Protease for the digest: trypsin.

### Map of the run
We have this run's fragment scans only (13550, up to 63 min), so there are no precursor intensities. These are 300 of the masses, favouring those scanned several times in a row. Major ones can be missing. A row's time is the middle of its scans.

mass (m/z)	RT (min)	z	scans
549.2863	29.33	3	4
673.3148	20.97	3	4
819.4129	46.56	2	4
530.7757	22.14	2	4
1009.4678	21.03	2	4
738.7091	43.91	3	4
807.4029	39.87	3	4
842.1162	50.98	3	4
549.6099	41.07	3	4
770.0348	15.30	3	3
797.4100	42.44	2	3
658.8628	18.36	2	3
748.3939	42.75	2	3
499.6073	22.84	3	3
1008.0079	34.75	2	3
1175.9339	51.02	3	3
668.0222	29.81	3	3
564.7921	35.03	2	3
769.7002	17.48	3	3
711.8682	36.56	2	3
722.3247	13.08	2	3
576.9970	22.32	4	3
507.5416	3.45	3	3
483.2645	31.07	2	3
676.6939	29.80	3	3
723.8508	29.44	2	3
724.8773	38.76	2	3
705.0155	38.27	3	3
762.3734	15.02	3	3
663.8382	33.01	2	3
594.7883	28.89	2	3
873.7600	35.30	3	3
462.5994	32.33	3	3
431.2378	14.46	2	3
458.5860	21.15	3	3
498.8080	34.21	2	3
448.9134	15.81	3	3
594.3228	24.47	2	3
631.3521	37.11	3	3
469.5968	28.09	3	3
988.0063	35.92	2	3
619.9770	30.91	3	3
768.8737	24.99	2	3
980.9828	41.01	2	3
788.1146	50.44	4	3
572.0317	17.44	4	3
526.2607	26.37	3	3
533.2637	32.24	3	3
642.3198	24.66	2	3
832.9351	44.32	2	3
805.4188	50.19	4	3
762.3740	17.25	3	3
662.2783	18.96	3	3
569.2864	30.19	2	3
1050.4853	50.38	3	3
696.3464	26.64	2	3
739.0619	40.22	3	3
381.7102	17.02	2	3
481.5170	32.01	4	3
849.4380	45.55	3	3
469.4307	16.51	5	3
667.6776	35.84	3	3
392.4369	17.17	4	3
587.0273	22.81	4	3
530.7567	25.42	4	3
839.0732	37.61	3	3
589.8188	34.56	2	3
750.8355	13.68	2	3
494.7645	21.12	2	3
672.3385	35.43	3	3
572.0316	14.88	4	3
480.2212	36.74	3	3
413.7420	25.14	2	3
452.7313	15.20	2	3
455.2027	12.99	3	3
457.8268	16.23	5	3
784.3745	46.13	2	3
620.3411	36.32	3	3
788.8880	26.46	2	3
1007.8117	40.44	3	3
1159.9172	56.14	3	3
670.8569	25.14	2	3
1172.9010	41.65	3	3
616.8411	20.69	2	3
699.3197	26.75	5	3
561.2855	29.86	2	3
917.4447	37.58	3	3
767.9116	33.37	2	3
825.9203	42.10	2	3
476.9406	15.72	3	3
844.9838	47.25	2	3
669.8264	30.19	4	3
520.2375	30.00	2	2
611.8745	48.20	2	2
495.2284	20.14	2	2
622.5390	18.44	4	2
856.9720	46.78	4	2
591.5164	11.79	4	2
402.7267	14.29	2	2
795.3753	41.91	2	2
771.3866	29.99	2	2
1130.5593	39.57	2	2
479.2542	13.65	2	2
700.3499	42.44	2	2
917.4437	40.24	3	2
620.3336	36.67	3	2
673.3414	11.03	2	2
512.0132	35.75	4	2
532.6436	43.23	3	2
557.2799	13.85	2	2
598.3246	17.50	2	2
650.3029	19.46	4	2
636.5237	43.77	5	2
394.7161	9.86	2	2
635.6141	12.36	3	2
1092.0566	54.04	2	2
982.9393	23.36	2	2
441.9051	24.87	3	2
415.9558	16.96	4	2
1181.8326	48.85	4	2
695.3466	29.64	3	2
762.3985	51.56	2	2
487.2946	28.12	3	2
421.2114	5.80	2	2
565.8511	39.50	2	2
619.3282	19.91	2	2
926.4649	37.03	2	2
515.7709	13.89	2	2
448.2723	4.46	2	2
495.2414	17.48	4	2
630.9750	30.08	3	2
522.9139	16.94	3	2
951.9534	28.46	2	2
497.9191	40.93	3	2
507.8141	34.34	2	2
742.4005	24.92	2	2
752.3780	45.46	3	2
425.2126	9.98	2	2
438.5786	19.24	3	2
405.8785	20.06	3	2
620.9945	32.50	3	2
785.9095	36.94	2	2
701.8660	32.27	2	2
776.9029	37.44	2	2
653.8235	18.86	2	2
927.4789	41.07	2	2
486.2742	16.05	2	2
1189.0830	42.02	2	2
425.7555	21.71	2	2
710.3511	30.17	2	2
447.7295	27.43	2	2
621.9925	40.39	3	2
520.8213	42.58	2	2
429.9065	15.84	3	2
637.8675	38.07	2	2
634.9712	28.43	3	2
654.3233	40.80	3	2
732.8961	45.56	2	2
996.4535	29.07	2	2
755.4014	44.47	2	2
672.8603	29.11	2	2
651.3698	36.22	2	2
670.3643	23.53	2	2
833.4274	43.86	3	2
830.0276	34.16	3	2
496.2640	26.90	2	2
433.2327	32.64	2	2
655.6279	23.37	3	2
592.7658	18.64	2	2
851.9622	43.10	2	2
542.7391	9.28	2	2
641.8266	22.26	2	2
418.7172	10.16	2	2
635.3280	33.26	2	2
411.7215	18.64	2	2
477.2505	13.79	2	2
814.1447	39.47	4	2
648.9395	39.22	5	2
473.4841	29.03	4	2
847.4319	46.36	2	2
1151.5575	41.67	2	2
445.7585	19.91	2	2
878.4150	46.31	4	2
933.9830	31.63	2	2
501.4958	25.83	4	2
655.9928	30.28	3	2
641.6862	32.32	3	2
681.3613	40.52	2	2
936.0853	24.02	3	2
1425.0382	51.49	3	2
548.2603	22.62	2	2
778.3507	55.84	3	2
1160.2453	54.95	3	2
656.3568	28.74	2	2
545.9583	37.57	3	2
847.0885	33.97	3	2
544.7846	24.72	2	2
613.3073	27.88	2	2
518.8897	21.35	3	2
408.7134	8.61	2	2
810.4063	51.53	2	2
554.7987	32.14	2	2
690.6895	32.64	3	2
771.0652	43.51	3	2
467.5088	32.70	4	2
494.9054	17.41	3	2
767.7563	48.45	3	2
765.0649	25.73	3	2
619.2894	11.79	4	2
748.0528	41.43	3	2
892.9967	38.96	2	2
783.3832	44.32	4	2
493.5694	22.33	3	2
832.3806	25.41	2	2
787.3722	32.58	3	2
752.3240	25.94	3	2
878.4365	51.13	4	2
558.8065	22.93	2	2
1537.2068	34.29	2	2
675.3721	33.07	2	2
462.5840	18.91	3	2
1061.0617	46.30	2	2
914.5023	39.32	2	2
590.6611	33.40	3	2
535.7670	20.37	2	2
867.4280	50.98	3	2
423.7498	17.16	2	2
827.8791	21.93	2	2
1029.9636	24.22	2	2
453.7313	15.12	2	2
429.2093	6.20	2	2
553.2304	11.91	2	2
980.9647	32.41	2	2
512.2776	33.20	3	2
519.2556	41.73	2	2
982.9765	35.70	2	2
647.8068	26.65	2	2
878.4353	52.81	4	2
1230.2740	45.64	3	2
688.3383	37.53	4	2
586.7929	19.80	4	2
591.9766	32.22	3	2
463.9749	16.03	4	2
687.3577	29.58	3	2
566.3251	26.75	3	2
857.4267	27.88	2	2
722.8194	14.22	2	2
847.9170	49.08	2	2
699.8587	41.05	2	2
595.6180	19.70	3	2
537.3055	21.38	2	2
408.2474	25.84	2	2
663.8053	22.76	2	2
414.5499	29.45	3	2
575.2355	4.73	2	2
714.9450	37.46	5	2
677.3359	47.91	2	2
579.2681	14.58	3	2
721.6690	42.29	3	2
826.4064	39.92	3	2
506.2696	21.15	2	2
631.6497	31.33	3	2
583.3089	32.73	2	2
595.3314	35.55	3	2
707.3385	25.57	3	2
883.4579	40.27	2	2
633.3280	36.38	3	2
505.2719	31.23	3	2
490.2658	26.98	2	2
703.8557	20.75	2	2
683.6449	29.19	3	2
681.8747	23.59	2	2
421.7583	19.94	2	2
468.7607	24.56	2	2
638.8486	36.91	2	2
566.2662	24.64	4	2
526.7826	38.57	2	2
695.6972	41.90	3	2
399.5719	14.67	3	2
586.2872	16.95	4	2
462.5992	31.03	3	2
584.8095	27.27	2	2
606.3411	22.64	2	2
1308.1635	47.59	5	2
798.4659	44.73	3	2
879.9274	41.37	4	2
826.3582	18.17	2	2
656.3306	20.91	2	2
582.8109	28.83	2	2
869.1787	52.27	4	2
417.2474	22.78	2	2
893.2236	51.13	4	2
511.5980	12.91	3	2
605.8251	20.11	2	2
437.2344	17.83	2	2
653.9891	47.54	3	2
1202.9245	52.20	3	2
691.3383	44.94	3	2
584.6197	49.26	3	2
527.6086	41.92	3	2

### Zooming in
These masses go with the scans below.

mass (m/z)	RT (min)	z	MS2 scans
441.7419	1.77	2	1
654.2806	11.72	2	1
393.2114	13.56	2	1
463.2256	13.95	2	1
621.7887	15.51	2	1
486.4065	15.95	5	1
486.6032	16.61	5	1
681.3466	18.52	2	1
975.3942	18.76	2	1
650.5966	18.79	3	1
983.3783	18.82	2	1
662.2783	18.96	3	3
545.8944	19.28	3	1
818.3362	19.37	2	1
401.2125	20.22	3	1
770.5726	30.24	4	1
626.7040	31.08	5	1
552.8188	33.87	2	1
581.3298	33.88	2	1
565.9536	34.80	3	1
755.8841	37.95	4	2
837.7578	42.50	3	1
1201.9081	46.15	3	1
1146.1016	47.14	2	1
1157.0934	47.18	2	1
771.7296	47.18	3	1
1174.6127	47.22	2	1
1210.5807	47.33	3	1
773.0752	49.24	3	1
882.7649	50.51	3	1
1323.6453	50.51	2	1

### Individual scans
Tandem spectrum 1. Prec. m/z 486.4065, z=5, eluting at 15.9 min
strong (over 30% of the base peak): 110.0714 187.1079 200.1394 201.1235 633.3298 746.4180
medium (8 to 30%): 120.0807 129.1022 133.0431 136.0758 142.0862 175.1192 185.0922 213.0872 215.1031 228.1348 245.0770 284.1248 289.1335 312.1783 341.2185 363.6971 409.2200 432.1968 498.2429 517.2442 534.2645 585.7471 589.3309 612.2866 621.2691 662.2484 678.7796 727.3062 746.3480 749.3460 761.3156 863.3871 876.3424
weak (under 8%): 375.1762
Best hit: DVDEC(cam)KEVPDAC(cam)FNHNGEHR - confident, 99%
Ions assigned: 187.1079 a2+; 110.0714 H immonium; 175.1192 y1+; 133.0431 C(cam) immonium; 612.2866 y5+; 312.1783 y2+; 213.0872 int(PD); 876.3424 b7+; 727.3062 y12++; 120.0807 F immonium; 215.1031 b2+; 678.7796 y11++; 621.2691 y10++; 498.2429 y4+; 585.7471 y9++; 749.3460 y6+; 863.3871 y7+; 284.1248 int(PDA); 517.2442 int(C(cam)KEV); 289.1335 int(C(cam)K); 245.0770 int(DE); 185.0922 int(PD-CO); 432.1968 y7++; 375.1762 y6++
Likely co-fragmented peptide: NILVGSAGSR [z=2] - 228.1348 b2+; 341.2185 b3+; 534.2645 y6+; 633.3298 y7+; 746.4180 y8+

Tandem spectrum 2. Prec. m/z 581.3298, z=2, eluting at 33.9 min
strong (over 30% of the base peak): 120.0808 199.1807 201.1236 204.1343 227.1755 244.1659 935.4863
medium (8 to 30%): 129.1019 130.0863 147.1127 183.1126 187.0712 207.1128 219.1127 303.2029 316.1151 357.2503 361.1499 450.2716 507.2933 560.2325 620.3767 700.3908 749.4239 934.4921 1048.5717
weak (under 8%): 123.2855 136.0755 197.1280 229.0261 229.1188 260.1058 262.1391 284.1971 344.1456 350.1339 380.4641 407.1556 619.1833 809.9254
Best hit: no reliable match

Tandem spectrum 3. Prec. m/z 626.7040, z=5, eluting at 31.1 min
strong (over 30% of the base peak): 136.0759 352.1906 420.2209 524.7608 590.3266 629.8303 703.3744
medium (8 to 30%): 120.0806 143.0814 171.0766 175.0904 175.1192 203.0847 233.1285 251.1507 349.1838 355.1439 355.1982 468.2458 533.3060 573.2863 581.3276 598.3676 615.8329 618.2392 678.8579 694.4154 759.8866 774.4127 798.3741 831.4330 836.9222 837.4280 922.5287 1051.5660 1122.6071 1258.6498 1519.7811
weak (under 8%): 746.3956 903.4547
Best hit: IHKPHFC(cam)QPLPYPGMSMNYGAP(ox)GLASSR - confident, 99%
Ions assigned: 703.3744 y7+; 352.1906 y7++; 524.7608 b8++; 136.0759 Y immonium; 590.3266 y6+; 629.8303 b10++; 420.2209 y4+; 171.0766 int(P(ox)G); 831.4330 y9+; 251.1507 b2+; 573.2863 b9++; 759.8866 b12++; 533.3060 y5+; 349.1838 y3+; 837.4280 b14++ M+1; 120.0806 F immonium; 774.4127 y8+; 175.1192 y1+; 143.0814 int(P(ox)G-CO); 618.2392 int(PGMSMN); 355.1982 int(AP(ox)GL); 836.9222 b14++; 1258.6498 b10+

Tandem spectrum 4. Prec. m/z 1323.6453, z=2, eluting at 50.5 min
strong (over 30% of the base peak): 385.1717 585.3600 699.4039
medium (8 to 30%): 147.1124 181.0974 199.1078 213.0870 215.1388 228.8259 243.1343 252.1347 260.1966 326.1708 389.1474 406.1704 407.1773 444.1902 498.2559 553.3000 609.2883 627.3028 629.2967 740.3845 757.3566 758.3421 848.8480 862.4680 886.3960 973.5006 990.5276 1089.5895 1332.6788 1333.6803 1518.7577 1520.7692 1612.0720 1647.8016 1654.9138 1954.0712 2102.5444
Best hit: ELPTADLMQEWGDAVQYNPDIIK - confident, 99%
Ions assigned: 585.3600 y5+; 385.1717 int(PTAD); 699.4039 y6+; 326.1708 int(PDI); 862.4680 y7+; 1333.6803 y12+ M+1; 609.2883 b6-H2O+; 498.2559 int(PTADL); 629.2967 int(PTADLM); 973.5006 y8-NH3+; 1518.7577 y13+; 260.1966 y2+; 215.1388 a2+; 1332.6788 y12+; 1647.8016 y14+; 1089.5895 y9+; 990.5276 y8+; 199.1078 int(PT); 740.3845 b7+; 213.0870 int(PD); 147.1124 y1+; 243.1343 b2+; 181.0974 int(PT-H2O); 389.1474 int(MQE); 444.1902 int(QEW); 406.1704 int(QYN); 627.3028 b6+

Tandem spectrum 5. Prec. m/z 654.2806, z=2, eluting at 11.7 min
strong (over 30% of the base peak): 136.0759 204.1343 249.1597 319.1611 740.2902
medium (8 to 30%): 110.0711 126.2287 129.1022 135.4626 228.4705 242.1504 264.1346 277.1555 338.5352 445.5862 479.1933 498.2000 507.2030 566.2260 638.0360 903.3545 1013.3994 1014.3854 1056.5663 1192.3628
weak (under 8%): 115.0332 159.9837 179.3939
Best hit: YLQYSSSC(cam)N(deam)GK - confident, 99%
Ions assigned: 136.0759 Y immonium; 249.1597 a2+; 319.1611 y3+; 740.2902 y7+; 204.1343 y2+; 566.2260 y5+; 903.3545 y8+; 1014.3854 y9-NH3+; 479.1933 y4+; 277.1555 b2+; 129.1022 y1-H2O+; 242.1504 int(LQ); 1013.3994 y9-H2O+; 507.2030 y9-H2O++

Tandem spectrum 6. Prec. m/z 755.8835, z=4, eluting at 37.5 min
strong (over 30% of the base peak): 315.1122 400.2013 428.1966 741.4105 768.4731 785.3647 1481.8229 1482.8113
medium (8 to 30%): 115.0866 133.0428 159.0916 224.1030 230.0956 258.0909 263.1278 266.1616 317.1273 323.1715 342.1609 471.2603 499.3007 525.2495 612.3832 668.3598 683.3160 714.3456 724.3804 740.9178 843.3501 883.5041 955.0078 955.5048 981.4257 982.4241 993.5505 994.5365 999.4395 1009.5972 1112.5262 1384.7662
Best hit: WSSPPQC(cam)VGLPC(cam)GLPPYIQN(deam)GVISHKK - fairly confident, 90%
Ions assigned: 741.4105 y13++; 315.1122 int(PC(cam)G); 428.1966 int(GLPC(cam)); 1481.8229 y13+; 768.4731 y7+; 525.2495 int(PC(cam)GLP); 883.5041 y8+; 955.5048 y17++ M+1; 994.5365 y9-NH3+; 999.4395 b9+; 499.3007 y4+; 258.0909 int(PC(cam)); 1384.7662 y12+; 323.1715 int(PPQ); 471.2603 int(LPPY); 612.3832 y5+; 993.5505 y9-H2O+; 843.3501 b7+; 159.0916 W immonium; 230.0956 int(PC(cam)-CO); 1112.5262 b10+; 982.4241 b9-NH3+; 714.3456 int(PPYIQN(deam)); 317.1273 int(C(cam)VG); 981.4257 b9-H2O+; 955.0078 y17++; 266.1616 int(HK); 683.3160 b6+; 133.0428 C(cam) immonium

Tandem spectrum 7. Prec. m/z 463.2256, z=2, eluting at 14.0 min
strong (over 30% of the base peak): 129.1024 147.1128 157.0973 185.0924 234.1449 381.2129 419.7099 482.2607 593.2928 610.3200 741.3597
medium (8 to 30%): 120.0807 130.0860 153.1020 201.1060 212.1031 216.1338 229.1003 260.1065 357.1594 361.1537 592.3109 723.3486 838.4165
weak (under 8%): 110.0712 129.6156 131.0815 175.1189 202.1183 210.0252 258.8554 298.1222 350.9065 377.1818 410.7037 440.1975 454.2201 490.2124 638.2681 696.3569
Best hit: SPMQTFSK - confident, 99%
Ions assigned: 741.3597 y6+; 157.0973 a2+; 419.7099 y7++; 129.1024 y1-H2O+; 482.2607 y4+; 610.3200 y5+; 234.1449 y2+; 185.0924 b2+; 147.1128 y1+; 381.2129 y3+; 593.2928 y5-NH3+; 201.1060 int(PM-CO); 130.0860 y1-NH3+; 260.1065 int(MQ); 120.0807 F immonium; 216.1338 y2-H2O+; 592.3109 y5-H2O+; 361.1537 int(MQT); 838.4165 y7+; 357.1594 int(PMQ); 229.1003 int(PM); 723.3486 y6-H2O+; 298.1222 b3-H2O+; 454.2201 precursor-H2O++; 377.1818 int(QTF); 410.7037 y7-H2O++

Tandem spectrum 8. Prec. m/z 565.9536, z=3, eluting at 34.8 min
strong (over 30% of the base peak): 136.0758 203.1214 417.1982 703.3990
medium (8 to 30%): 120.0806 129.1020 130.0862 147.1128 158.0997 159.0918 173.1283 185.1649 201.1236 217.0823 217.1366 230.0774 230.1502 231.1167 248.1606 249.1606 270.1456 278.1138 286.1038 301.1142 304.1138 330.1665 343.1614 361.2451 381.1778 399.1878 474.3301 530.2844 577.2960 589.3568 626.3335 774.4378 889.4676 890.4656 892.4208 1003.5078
Best hit: ISSEIYNDANDLLTK - confident, 99%
Ions assigned: 136.0758 Y immonium; 417.1982 b4+; 703.3990 y6+; 230.0774 int(ND); 147.1128 y1+; 343.1614 int(NDL); 201.1236 b2+; 774.4378 y7+; 304.1138 int(SSE); 248.1606 y2+; 399.1878 b4-H2O+; 286.1038 int(SSE-H2O); 1003.5078 y9+; 361.2451 y3+; 173.1283 a2+; 278.1138 int(YN); 129.1020 y1-H2O+; 589.3568 y5+; 530.2844 b5+; 217.0823 int(SE); 474.3301 y4+; 301.1142 int(NDA); 330.1665 int(SEI); 889.4676 y8+; 890.4656 y8+ M+1; 270.1456 b3-H2O+; 230.1502 y2-H2O+; 130.0862 y1-NH3+

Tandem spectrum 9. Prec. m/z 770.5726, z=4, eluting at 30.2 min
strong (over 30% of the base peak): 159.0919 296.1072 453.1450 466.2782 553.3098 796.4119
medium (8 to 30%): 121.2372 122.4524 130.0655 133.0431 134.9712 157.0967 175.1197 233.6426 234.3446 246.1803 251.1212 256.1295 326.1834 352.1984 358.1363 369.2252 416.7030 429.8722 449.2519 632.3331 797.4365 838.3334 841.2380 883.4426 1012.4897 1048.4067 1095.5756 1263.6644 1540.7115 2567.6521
Best hit: C(cam)YEGYSLQNDQNTMTC(cam)TESGWSPPPR at M+1 - fairly confident, 85%
Ions assigned: 466.2782 y4+; 553.3098 y5+; 159.0919 W immonium; 796.4119 y7+; 296.1072 a2+; 453.1450 b3+; 233.6426 y4++; 883.4426 y8+; 369.2252 y3+; 1012.4897 y9+; 449.2519 y4-NH3+; 358.1363 int(QND); 352.1984 y3-NH3+; 175.1197 y1+; 133.0431 a1+

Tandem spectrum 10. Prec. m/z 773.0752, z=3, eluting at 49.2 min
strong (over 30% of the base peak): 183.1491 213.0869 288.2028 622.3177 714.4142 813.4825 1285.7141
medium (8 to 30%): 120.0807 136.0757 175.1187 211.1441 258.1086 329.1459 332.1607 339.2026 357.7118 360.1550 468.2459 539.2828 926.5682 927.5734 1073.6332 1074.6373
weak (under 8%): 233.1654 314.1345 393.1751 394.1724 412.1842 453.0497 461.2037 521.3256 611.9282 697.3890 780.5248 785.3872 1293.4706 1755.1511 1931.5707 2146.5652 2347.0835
Best hit: (+26)-ALQEATYQTPDFIVPLTDLR - fairly confident, 85%
Ions assigned: 714.4142 y6+; 288.2028 y2+; 813.4825 y7+; 183.1491 a2+; 213.0869 int(PD); 622.3177 b6-H2O+; 1285.7141 y11+; 136.0757 Y immonium; 360.1550 int(PDF); 339.2026 b3+; 120.0807 F immonium; 211.1441 b2+; 468.2459 b4+; 539.2828 b5+; 329.1459 int(QEA); 258.1086 int(QE); 926.5682 y8+; 1074.6373 y9+ M+1; 357.7118 y6++; 175.1187 y1+; 1073.6332 y9+; 697.3890 y6-NH3+; 785.3872 b7-H2O+; 314.1345 int(TPD); 393.1751 int(TYQ); 461.2037 int(TPDF)

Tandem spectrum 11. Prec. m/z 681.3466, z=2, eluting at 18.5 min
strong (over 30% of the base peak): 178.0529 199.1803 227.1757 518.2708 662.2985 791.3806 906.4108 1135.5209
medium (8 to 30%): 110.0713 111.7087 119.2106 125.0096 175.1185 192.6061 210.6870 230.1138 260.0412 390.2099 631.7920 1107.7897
Best hit: LLTQDC(cam)LQQSR - confident, 99%
Ions assigned: 906.4108 y7+; 199.1803 a2+; 1135.5209 y9+; 227.1757 b2+; 791.3806 y6+; 518.2708 y4+; 230.1138 int(TQ); 390.2099 y3+; 175.1185 y1+

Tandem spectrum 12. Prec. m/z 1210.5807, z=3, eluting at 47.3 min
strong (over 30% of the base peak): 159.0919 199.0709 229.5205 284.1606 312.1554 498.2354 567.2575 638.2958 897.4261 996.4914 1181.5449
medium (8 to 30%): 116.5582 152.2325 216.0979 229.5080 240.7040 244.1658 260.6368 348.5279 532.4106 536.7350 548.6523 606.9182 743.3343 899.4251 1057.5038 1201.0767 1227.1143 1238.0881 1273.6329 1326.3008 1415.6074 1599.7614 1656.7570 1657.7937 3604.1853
Best hit: (+26)-DGLWSASSQVVLPSSSAFQGPDDYLVC(cam)EVQHPK - tentative, 40%
Ions assigned: 159.0919 W immonium; 199.0709 b2+; 312.1554 b3+; 498.2354 b4+; 897.4261 y7+; 638.2958 b6-H2O+; 284.1606 a3+; 996.4914 y8+; 567.2575 b5-H2O+; 244.1658 y2+; 1656.7570 y14+; 1057.5038 b10+; 1599.7614 y13+; 743.3343 b7+; 216.0979 int(SQ)

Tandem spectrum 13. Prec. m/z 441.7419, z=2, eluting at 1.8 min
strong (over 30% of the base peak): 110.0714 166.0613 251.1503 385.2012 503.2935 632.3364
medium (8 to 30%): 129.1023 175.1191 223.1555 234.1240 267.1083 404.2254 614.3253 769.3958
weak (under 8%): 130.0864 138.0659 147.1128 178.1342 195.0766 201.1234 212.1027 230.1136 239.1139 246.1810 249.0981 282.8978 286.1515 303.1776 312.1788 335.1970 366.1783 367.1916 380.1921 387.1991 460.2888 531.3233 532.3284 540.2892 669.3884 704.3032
Best hit: IHEVTQR - confident, 99%
Ions assigned: 632.3364 y5+; 385.2012 y6++; 110.0714 H immonium; 503.2935 y4+; 251.1503 b2+; 175.1191 y1+; 267.1083 int(HE); 223.1555 a2+; 769.3958 y6+; 404.2254 y3+; 614.3253 y5-H2O+; 380.1921 b3+; 239.1139 int(HE-CO); 387.1991 y3-NH3+; 249.0981 int(HE-H2O); 286.1515 y2-NH3+; 230.1136 int(TQ); 303.1776 y2+; 201.1234 int(VT); 366.1783 int(HEV); 212.1027 int(TQ-H2O)

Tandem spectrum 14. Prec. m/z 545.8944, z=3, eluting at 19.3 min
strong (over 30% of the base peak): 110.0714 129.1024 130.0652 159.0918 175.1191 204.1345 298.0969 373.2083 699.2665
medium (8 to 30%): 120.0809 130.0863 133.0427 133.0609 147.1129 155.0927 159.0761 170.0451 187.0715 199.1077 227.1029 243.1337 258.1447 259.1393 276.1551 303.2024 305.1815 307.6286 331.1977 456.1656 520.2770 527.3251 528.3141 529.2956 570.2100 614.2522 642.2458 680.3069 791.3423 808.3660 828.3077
Best hit: HC(cam)TGWGEQC(cam)FPEK - confident, 99%
Ions assigned: 373.2083 y3+; 159.0918 W immonium; 110.0714 H immonium; 699.2665 b6+; 129.1024 y1-H2O+; 298.0969 b2+; 147.1129 y1+; 120.0809 F immonium; 520.2770 y4+; 642.2458 b5+; 227.1029 int(PE); 680.3069 y5+; 187.0715 int(GE); 791.3423 y6-NH3+; 614.2522 a5+; 456.1656 b4+; 130.0863 y1-NH3+; 808.3660 y6+; 828.3077 b7+; 276.1551 y2+; 258.1447 y2-H2O+; 133.0427 C(cam) immonium; 159.0761 int(TG); 199.1077 int(PE-CO)

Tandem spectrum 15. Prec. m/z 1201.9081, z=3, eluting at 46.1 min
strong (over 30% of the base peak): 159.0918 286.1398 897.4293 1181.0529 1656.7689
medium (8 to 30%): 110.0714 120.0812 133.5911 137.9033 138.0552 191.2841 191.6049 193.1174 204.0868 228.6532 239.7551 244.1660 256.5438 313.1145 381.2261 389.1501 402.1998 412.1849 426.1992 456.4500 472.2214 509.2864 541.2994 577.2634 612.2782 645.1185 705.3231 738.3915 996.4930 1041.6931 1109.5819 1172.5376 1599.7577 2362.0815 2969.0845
Best hit: DGLWSASSQVVLPSSSAFQGPDDYLVC(cam)EVQHPK - fairly confident, 90%
Ions assigned: 159.0918 W immonium; 897.4293 y7+; 1656.7689 y14+; 1181.0529 y21++; 286.1398 b3+; 1599.7577 y13+; 1109.5819 y9+; 402.1998 int(SSQV); 244.1660 y2+; 472.2214 b4+; 381.2261 y3+; 996.4930 y8+; 389.1501 int(VC(cam)E); 1172.5376 y21-NH3++; 120.0812 F immonium; 577.2634 int(PSSSAF); 509.2864 y4+; 110.0714 H immonium; 612.2782 b6-H2O+

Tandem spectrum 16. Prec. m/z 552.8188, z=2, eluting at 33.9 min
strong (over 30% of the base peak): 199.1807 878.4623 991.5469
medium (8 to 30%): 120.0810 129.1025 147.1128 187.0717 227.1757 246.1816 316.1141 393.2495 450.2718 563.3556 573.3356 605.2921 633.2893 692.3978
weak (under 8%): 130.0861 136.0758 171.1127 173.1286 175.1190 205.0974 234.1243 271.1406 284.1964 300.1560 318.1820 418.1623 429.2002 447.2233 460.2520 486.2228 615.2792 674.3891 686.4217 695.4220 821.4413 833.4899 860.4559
Best hit: ILGEELGFVK - confident, 99%
Ions assigned: 878.4623 y8+; 199.1807 a2+; 991.5469 y9+; 227.1757 b2+; 450.2718 y4+; 563.3556 y5+; 129.1025 y1-H2O+; 246.1816 y2+; 147.1128 y1+; 316.1141 int(GEE); 120.0810 F immonium; 187.0717 int(GE); 692.3978 y6+; 393.2495 y3+; 821.4413 y7+; 429.2002 int(LGEE); 171.1127 int(LG); 130.0861 y1-NH3+; 860.4559 y8-H2O+; 300.1560 int(LGE); 318.1820 int(LGF); 447.2233 int(ELGF); 284.1964 b3+; 205.0974 int(GF); 674.3891 y6-H2O+

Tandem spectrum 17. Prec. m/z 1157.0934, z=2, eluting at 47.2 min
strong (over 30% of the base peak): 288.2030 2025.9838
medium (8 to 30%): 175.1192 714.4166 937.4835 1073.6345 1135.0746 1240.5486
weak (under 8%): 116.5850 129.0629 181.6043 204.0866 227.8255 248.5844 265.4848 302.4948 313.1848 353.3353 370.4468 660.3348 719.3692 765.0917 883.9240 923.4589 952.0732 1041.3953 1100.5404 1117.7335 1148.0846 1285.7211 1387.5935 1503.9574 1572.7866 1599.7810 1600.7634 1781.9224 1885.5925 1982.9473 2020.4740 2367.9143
Best hit: ALQEATYQTPDFIVPLTDLR and a sodium ion in place of a proton (+21.982 Da), position not fixed by the fragments - tentative, 40%
Ions assigned: 288.2030 y2+; 2025.9838 b18+; 1240.5486 b11+; 175.1192 y1+; 1073.6345 y9+; 714.4166 y6+; 1148.0846 precursor-H2O++; 1285.7211 y11+; 1599.7810 b14+; 313.1848 b3+

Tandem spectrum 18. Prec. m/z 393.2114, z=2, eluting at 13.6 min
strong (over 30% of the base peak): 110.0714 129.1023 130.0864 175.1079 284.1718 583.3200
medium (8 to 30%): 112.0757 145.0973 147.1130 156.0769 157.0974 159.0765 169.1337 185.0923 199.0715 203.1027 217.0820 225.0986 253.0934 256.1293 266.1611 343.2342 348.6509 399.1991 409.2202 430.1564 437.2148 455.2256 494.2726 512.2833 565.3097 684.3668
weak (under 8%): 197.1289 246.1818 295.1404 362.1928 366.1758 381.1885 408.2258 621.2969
Best hit: TTALDHK - confident, 99%
Ions assigned: 130.0864 y1-NH3+; 175.1079 a2+; 583.3200 y5+; 284.1718 y2+; 110.0714 H immonium; 129.1023 y1-H2O+; 185.0923 b2-H2O+; 266.1611 y2-H2O+; 147.1130 y1+; 203.1027 b2+; 512.2833 y4+; 565.3097 y5-H2O+; 437.2148 int(ALDH); 253.0934 int(DH); 399.1991 y3+; 684.3668 y6+; 494.2726 y4-H2O+; 256.1293 b3-H2O+; 225.0986 int(DH-CO); 381.1885 y3-H2O+; 621.2969 b6-H2O+; 366.1758 int(LDH)

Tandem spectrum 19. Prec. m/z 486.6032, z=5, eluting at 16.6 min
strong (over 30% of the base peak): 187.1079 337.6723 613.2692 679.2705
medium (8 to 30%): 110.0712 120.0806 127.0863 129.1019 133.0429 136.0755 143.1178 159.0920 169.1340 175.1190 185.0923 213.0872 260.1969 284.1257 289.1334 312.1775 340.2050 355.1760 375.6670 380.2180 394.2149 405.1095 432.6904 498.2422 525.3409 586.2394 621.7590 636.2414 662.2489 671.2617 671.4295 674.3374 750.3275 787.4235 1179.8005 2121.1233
Compared with scan 1, this peptide measures about 0.98 Da heavier. The peaks in common include scan 1's y1+, y2+ and y4+. Moved by the same mass, divided by the ion's charge: scan 1's y5+ to 613.2692, y6+ to 750.3275, y6++ to 375.6670, y7++ to 432.6904, y9++ to 586.2394.
Best hit: DVDEC(cam)KEVPDAC(cam)FNHN(deam)GEHR - fairly confident, 90%
Ions assigned: 187.1079 a2+; 613.2692 y5+; 679.2705 y11++; 175.1190 y1+; 133.0429 C(cam) immonium; 621.7590 y10++; 498.2422 y4+; 213.0872 int(PD); 110.0712 H immonium; 312.1775 y2+; 405.1095 int(DEC(cam)); 750.3275 y6+; 120.0806 F immonium; 432.6904 y7++; 185.0923 int(PD-CO); 375.6670 y6++; 586.2394 y9++; 284.1257 int(PDA); 289.1334 int(C(cam)K)

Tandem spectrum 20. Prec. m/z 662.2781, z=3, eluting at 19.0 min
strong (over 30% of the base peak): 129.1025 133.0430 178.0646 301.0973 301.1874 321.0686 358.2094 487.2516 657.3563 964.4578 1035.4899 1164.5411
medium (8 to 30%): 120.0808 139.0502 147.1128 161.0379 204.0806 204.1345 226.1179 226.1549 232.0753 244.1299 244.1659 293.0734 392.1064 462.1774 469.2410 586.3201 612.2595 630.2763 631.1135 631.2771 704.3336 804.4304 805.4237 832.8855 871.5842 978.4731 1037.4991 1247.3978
Best hit: C(cam)C(cam)AADDKEAC(cam)FAVE(cam)GPK - leaning, 70%
Ions assigned: 133.0430 a1+; 129.1025 y1-H2O+; 1035.4899 y9+; 321.0686 b2+; 657.3563 y6+; 301.1874 y3+; 964.4578 y8+; 487.2516 y4+; 1164.5411 y10+; 804.4304 y7+; 469.2410 y4-H2O+; 392.1064 b3+; 832.8855 y15++; 586.3201 y5+; 244.1659 y2+; 704.3336 y12++; 293.0734 a2+; 226.1549 y2-H2O+; 204.0806 int(C(cam)A-CO); 147.1128 y1+; 232.0753 int(C(cam)A); 244.1299 y4++; 120.0808 F immonium

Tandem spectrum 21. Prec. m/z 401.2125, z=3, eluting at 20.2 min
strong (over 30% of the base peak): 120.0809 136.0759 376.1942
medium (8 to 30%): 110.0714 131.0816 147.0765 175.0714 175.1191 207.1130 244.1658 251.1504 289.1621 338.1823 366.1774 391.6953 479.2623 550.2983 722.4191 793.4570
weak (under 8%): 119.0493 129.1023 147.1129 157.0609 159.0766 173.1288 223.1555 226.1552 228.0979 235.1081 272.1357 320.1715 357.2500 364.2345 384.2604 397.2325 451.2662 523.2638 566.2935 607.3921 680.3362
Best hit: YASSAN(deam)LHLPK - confident, 99%
Ions assigned: 136.0759 Y immonium; 207.1130 a2+; 244.1658 y2+; 110.0714 H immonium; 251.1504 int(LH); 366.1774 int(N(deam)LH); 722.4191 y6+; 147.0765 int(SS-CO); 479.2623 int(N(deam)LHL); 175.0714 int(SS); 131.0816 int(AS-CO); 793.4570 y7+; 235.1081 b2+; 223.1555 int(LH-CO); 147.1129 y1+; 159.0766 int(AS); 157.0609 int(SS-H2O); 226.1552 y2-H2O+; 357.2500 y3+; 364.2345 int(LHL); 129.1023 y1-H2O+; 397.2325 y7++; 607.3921 y5+

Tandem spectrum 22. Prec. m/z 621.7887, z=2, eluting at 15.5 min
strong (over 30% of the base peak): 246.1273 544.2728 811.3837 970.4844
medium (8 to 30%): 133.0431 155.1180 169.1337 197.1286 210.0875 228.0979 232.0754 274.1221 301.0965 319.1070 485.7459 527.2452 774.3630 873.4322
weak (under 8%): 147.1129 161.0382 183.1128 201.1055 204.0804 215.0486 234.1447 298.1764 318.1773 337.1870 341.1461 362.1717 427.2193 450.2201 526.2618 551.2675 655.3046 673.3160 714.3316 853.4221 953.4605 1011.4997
Best hit: AC(cam)SLPYTSESK - confident, 99%
Ions assigned: 811.3837 y7+; 301.0965 b3-H2O+; 232.0754 b2+; 133.0431 C(cam) immonium; 319.1070 b3+; 551.2675 y5+; 1011.4997 y9+; 204.0804 a2+; 450.2201 y4+; 147.1129 y1+; 714.3316 y6+; 234.1447 y2+; 298.1764 int(SLP); 362.1717 int(PYT)
Likely co-fragmented peptide: C(cam)LPVTEPENGK [z=2] - 274.1221 b2+; 318.1773 y3+; 544.2728 y5+; 673.3160 y6+; 774.3630 y7+; 873.4322 y8+; 970.4844 y9+

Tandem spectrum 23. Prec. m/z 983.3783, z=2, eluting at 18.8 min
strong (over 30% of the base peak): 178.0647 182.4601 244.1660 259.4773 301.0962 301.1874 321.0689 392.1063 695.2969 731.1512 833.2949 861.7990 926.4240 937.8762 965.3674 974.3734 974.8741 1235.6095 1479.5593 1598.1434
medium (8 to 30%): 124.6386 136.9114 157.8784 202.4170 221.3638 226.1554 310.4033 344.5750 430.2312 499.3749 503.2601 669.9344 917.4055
Best hit: C(cam)C(cam)AADDKEAC(cam)FAVEGPK plus a calcium ion in place of two protons (+37.947 Da), site not determined - tentative, 40%
Ions assigned: 301.1874 y3+; 392.1063 b3+; 974.8741 precursor-H2O++ M+1; 321.0689 b2+; 731.1512 b6+; 1235.6095 y11+; 974.3734 precursor-H2O++; 833.2949 b14++; 861.7990 b15++; 244.1660 y2+; 430.2312 y4+; 226.1554 y2-H2O+

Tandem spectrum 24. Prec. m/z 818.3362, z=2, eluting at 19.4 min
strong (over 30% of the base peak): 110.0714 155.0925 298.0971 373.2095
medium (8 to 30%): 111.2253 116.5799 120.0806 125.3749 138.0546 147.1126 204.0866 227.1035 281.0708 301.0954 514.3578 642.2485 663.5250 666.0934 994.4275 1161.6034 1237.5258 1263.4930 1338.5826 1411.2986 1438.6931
Same neutral mass as scan 14, in a different charge state and at about the same time. Recurring here: that scan's b2+, b5+, y1+ and y3+.
Best hit: HC(cam)TGWGEQC(cam)FPEK - fairly confident, 90%
Ions assigned: 110.0714 H immonium; 298.0971 b2+; 373.2095 y3+; 994.4275 y8+; 147.1126 y1+; 120.0806 F immonium; 227.1035 int(PE); 1237.5258 y10+; 1338.5826 y11+; 642.2485 b5+

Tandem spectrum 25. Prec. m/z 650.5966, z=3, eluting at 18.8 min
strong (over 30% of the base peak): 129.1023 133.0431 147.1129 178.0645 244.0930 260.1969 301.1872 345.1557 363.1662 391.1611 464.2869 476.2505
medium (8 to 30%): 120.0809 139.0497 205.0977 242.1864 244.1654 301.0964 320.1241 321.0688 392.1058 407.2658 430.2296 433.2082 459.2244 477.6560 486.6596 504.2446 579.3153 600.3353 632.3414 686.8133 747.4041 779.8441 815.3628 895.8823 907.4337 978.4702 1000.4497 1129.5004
Best hit: C(cam)C(cam)AADDKEAC(cam)FAVEGPK with a sodium ion in place of a proton (+21.982 Da) (unlocalised) - fairly confident, 90%
Ions assigned: 129.1023 y1-H2O+; 147.1129 y1+; 301.1872 y3+; 133.0431 a1+; 120.0809 F immonium; 815.3628 y15++; 747.4041 y7+; 600.3353 y6+; 430.2296 y4+; 321.0688 b2+; 392.1058 b3+; 244.1654 y2+; 907.4337 y8+; 978.4702 y9+; 477.6560 b8-H2O++; 486.6596 b8++; 686.8133 y12++; 779.8441 y14++

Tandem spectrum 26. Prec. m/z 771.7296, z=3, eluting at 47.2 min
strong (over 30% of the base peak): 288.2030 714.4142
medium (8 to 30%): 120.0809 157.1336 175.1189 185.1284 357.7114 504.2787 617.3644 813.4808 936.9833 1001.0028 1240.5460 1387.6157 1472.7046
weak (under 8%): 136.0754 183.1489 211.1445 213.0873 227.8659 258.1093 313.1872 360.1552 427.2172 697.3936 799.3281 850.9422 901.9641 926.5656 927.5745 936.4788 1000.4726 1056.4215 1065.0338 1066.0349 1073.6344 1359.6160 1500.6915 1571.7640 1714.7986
Compared with scan 10, the neutral mass is about 4.04 Da lighter. Shared peaks include that scan's y1+, y2+, y6+, y6++, y7+, y8+ and y9+.
Best hit: ALQEATYQTPDFIVPLTDLR + a sodium ion in place of a proton (+21.982 Da) (site open) - fairly confident, 90%
Ions assigned: 714.4142 y6+; 288.2030 y2+; 1240.5460 b11+; 157.1336 a2+; 813.4808 y7+; 120.0809 F immonium; 936.9833 y16++ M+1; 1001.0028 y17++; 1387.6157 b12+; 357.7114 y6++; 504.2787 y4+; 175.1189 y1+; 617.3644 y5+; 1472.7046 a13+; 185.1284 b2+; 183.1489 int(PL-CO); 1500.6915 b13+; 697.3936 y6-NH3+; 427.2172 int(PLTD); 936.4788 y16++; 313.1872 b3+; 1073.6344 y9+; 258.1093 int(QE); 211.1445 int(PL); 1359.6160 a12+; 1065.0338 y18++; 136.0754 Y immonium; 926.5656 y8+

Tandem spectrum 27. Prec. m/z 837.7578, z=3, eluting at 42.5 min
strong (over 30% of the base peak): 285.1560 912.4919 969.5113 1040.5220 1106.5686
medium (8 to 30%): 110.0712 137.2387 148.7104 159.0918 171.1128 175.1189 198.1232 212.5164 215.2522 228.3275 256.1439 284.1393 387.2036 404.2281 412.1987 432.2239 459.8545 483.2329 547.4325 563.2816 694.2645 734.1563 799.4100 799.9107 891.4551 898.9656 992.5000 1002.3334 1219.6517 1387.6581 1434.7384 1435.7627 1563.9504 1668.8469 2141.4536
Best hit: LGNFPWQAYTNIHGPGGGALLGDR - confident, 99%
Ions assigned: 969.5113 y11+; 285.1560 b3+; 1106.5686 y12+; 1040.5220 y20++; 912.4919 y10+; 171.1128 b2+; 412.1987 int(PWQ); 110.0712 H immonium; 284.1393 int(PW); 799.9107 y16++ M+1; 256.1439 int(PW-CO); 404.2281 a4+; 175.1189 y1+; 432.2239 b4+; 483.2329 int(PWQA); 1434.7384 y15+; 799.4100 y16++; 1219.6517 y13+; 1668.8469 y17+; 159.0918 W immonium

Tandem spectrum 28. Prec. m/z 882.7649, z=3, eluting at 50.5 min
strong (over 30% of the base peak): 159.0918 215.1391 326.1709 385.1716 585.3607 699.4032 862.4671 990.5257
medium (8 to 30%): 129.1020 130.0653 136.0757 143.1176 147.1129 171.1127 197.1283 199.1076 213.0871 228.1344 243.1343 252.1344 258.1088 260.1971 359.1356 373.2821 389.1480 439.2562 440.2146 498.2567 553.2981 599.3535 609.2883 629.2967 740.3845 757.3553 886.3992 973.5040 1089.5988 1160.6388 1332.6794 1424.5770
Same neutral mass as scan 4, at another charge and at about the same time. Shared peaks include that scan's y1+, y2+, y5+, y6+, y7+, y8+, y9+ and y12+.
Best hit: ELPTADLMQEWGDAVQYNPDIIK - confident, 99%
Ions assigned: 159.0918 W immonium; 385.1716 int(PTAD); 585.3607 y5+; 862.4671 y7+; 990.5257 y8+; 215.1391 a2+; 326.1709 int(PDI); 699.4032 y6+; 973.5040 y8-NH3+; 260.1971 y2+; 136.0757 Y immonium; 213.0871 int(PD); 147.1129 y1+; 629.2967 int(PTADLM); 359.1356 int(WGD); 498.2567 int(PTADL); 389.1480 int(MQE); 609.2883 b6-H2O+; 1332.6794 y12+; 1089.5988 y9+; 129.1020 y1-H2O+; 228.1344 int(VQ); 243.1343 b2+; 171.1127 int(AV); 440.2146 int(NPDI); 373.2821 y3+; 1160.6388 y10+; 258.1088 int(QE); 439.2562 int(PDII); 199.1076 int(PT); 740.3845 b7+; 143.1176 int(AV-CO)

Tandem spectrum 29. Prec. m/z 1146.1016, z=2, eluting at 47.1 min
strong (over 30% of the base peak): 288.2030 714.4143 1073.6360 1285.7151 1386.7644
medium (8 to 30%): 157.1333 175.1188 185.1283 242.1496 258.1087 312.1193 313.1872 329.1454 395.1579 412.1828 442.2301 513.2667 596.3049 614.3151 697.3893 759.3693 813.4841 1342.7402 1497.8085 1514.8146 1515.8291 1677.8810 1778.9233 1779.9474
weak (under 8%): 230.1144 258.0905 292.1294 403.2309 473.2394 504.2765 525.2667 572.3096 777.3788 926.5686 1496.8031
Relative to scan 26, the neutral mass is about 21.98 Da lighter. The peaks in common include that scan's b3+, y1+, y2+, y4+, y6+, y7+, y8+ and y9+.
Best hit: ALQEATYQTPDFIVPLTDLR - confident, 99%
Ions assigned: 714.4143 y6+; 1285.7151 y11+; 288.2030 y2+; 1073.6360 y9+; 1386.7644 y12+; 813.4841 y7+; 313.1872 b3+; 258.1087 int(QE); 1515.8291 y13+ M+1; 1677.8810 y14+; 1514.8146 y13+; 329.1454 int(QEA); 442.2301 b4+; 175.1188 y1+; 614.3151 b6+; 185.1283 b2+; 1778.9233 y15+; 242.1496 int(LQ); 596.3049 b6-H2O+; 697.3893 y6-NH3+; 759.3693 b7-H2O+; 157.1333 a2+; 513.2667 b5+; 504.2765 y4+; 403.2309 y3+; 926.5686 y8+; 1496.8031 y13-H2O+; 473.2394 int(PDFI); 572.3096 int(PDFIV); 777.3788 b7+; 230.1144 int(QT); 292.1294 int(YQ)

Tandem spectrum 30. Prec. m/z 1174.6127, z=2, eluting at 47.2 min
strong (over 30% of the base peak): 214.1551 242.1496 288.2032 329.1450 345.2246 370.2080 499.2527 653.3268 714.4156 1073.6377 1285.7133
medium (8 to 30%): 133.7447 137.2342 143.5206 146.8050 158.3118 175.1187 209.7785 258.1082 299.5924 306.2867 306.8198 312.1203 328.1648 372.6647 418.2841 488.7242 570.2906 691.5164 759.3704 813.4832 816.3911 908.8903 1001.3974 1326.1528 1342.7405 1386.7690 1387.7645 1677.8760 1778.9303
Against scan 29, the neutral mass is about 57.02 Da heavier. Recurring here: that scan's y2+, y6+, y7+, y9+, y11+, y12+, y14+ and y15+. Shifted by that mass: scan 29's b2+ to 242.1496, b3+ to 370.2080, b4+ to 499.2527, b5+ to 570.2906.
Best hit: (cam)-ALQEATYQTPDFIVPLTDLR - leaning, 75%
Ions assigned: 714.4156 y6+; 1285.7133 y11+; 288.2032 y2+; 214.1551 a2+; 499.2527 b4+; 653.3268 b6-H2O+; 1073.6377 y9+; 370.2080 b3+; 242.1496 b2+; 329.1450 int(QEA); 1387.7645 y12+ M+1; 813.4832 y7+; 1677.8760 y14+; 258.1082 int(QE); 570.2906 b5+; 1778.9303 y15+; 1386.7690 y12+; 175.1187 y1+; 816.3911 b7-H2O+

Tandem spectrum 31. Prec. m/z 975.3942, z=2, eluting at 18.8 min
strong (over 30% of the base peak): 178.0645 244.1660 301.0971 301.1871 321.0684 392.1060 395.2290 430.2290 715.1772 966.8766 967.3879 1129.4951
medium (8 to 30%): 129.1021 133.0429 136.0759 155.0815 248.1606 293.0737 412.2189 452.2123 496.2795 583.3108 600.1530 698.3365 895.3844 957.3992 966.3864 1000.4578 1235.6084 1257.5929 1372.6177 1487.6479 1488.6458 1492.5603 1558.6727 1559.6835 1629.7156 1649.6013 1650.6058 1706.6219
The same neutral mass as scan 25, in a different charge state and at about the same time. A modification may sit on another residue here, which would move the fragments between the two sites. Shared peaks include scan 25's b2+, b3+, y2+, y3+ and y4+.
Best hit: C(cam)C(cam)AADDKEAC(cam)FAVEGPK, carrying a sodium ion in place of a proton (+21.982 Da) at an undetermined site - fairly confident, 90%
Ions assigned: 301.1871 y3+; 244.1660 y2+; 392.1060 b3+; 715.1772 b6+; 321.0684 b2+; 430.2290 y4+; 966.8766 precursor-NH3++; 1650.6058 b14+ M+1; 1235.6084 y11+; 1649.6013 b14+; 1559.6835 y14+ M+1; 1488.6458 y13+ M+1; 129.1021 y1-H2O+; 1629.7156 y15+; 966.3864 precursor-H2O++; 895.3844 y16++; 1487.6479 y13+; 600.1530 b5+; 155.0815 int(GP); 412.2189 y4-H2O+; 1558.6727 y14+; 1706.6219 b15+; 293.0737 a2+; 133.0429 a1+; 583.3108 y6-NH3+

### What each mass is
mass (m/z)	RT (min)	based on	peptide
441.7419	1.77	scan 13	IHEVTQR
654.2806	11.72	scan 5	YLQYSSSC(cam)N(deam)GK
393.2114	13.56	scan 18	TTALDHK
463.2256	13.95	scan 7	SPMQTFSK
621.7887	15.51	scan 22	AC(cam)SLPYTSESK
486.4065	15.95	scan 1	DVDEC(cam)KEVPDAC(cam)FNHNGEHR
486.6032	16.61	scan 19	DVDEC(cam)KEVPDAC(cam)FNHN(deam)GEHR
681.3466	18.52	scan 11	LLTQDC(cam)LQQSR
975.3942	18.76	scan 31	C(cam)C(cam)AADDKEAC(cam)FAVEGPK with a sodium ion in place of a proton (+21.982 Da); the site is not settled
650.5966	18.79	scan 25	C(cam)C(cam)AADDKEAC(cam)FAVEGPK plus a sodium ion in place of a proton (+21.982 Da), site not determined
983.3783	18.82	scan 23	C(cam)C(cam)AADDKEAC(cam)FAVEGPK with a calcium ion in place of two protons (+37.947 Da) (unlocalised) (only a guess)
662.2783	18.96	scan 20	C(cam)C(cam)AADDKEAC(cam)FAVE(cam)GPK (uncertain)
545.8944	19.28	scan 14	HC(cam)TGWGEQC(cam)FPEK
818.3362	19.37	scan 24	HC(cam)TGWGEQC(cam)FPEK
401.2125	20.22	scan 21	YASSAN(deam)LHLPK
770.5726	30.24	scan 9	C(cam)YEGYSLQNDQNTMTC(cam)TESGWSPPPR at M+1
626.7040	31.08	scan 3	IHKPHFC(cam)QPLPYPGMSMNYGAP(ox)GLASSR
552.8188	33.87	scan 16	ILGEELGFVK
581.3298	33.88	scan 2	unknown
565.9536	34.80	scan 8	ISSEIYNDANDLLTK
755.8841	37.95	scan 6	WSSPPQC(cam)VGLPC(cam)GLPPYIQN(deam)GVISHKK
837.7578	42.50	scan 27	LGNFPWQAYTNIHGPGGGALLGDR
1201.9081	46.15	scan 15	DGLWSASSQVVLPSSSAFQGPDDYLVC(cam)EVQHPK
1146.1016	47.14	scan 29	ALQEATYQTPDFIVPLTDLR
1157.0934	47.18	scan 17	ALQEATYQTPDFIVPLTDLR plus a sodium ion in place of a proton (+21.982 Da), site not determined (only a guess)
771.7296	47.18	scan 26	ALQEATYQTPDFIVPLTDLR and a sodium ion in place of a proton (+21.982 Da), position not fixed by the fragments
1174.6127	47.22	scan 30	(cam)-ALQEATYQTPDFIVPLTDLR (uncertain)
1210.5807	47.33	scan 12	(+26)-DGLWSASSQVVLPSSSAFQGPDDYLVC(cam)EVQHPK (only a guess)
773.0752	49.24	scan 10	(+26)-ALQEATYQTPDFIVPLTDLR
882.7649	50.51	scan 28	ELPTADLMQEWGDAVQYNPDIIK
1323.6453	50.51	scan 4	ELPTADLMQEWGDAVQYNPDIIK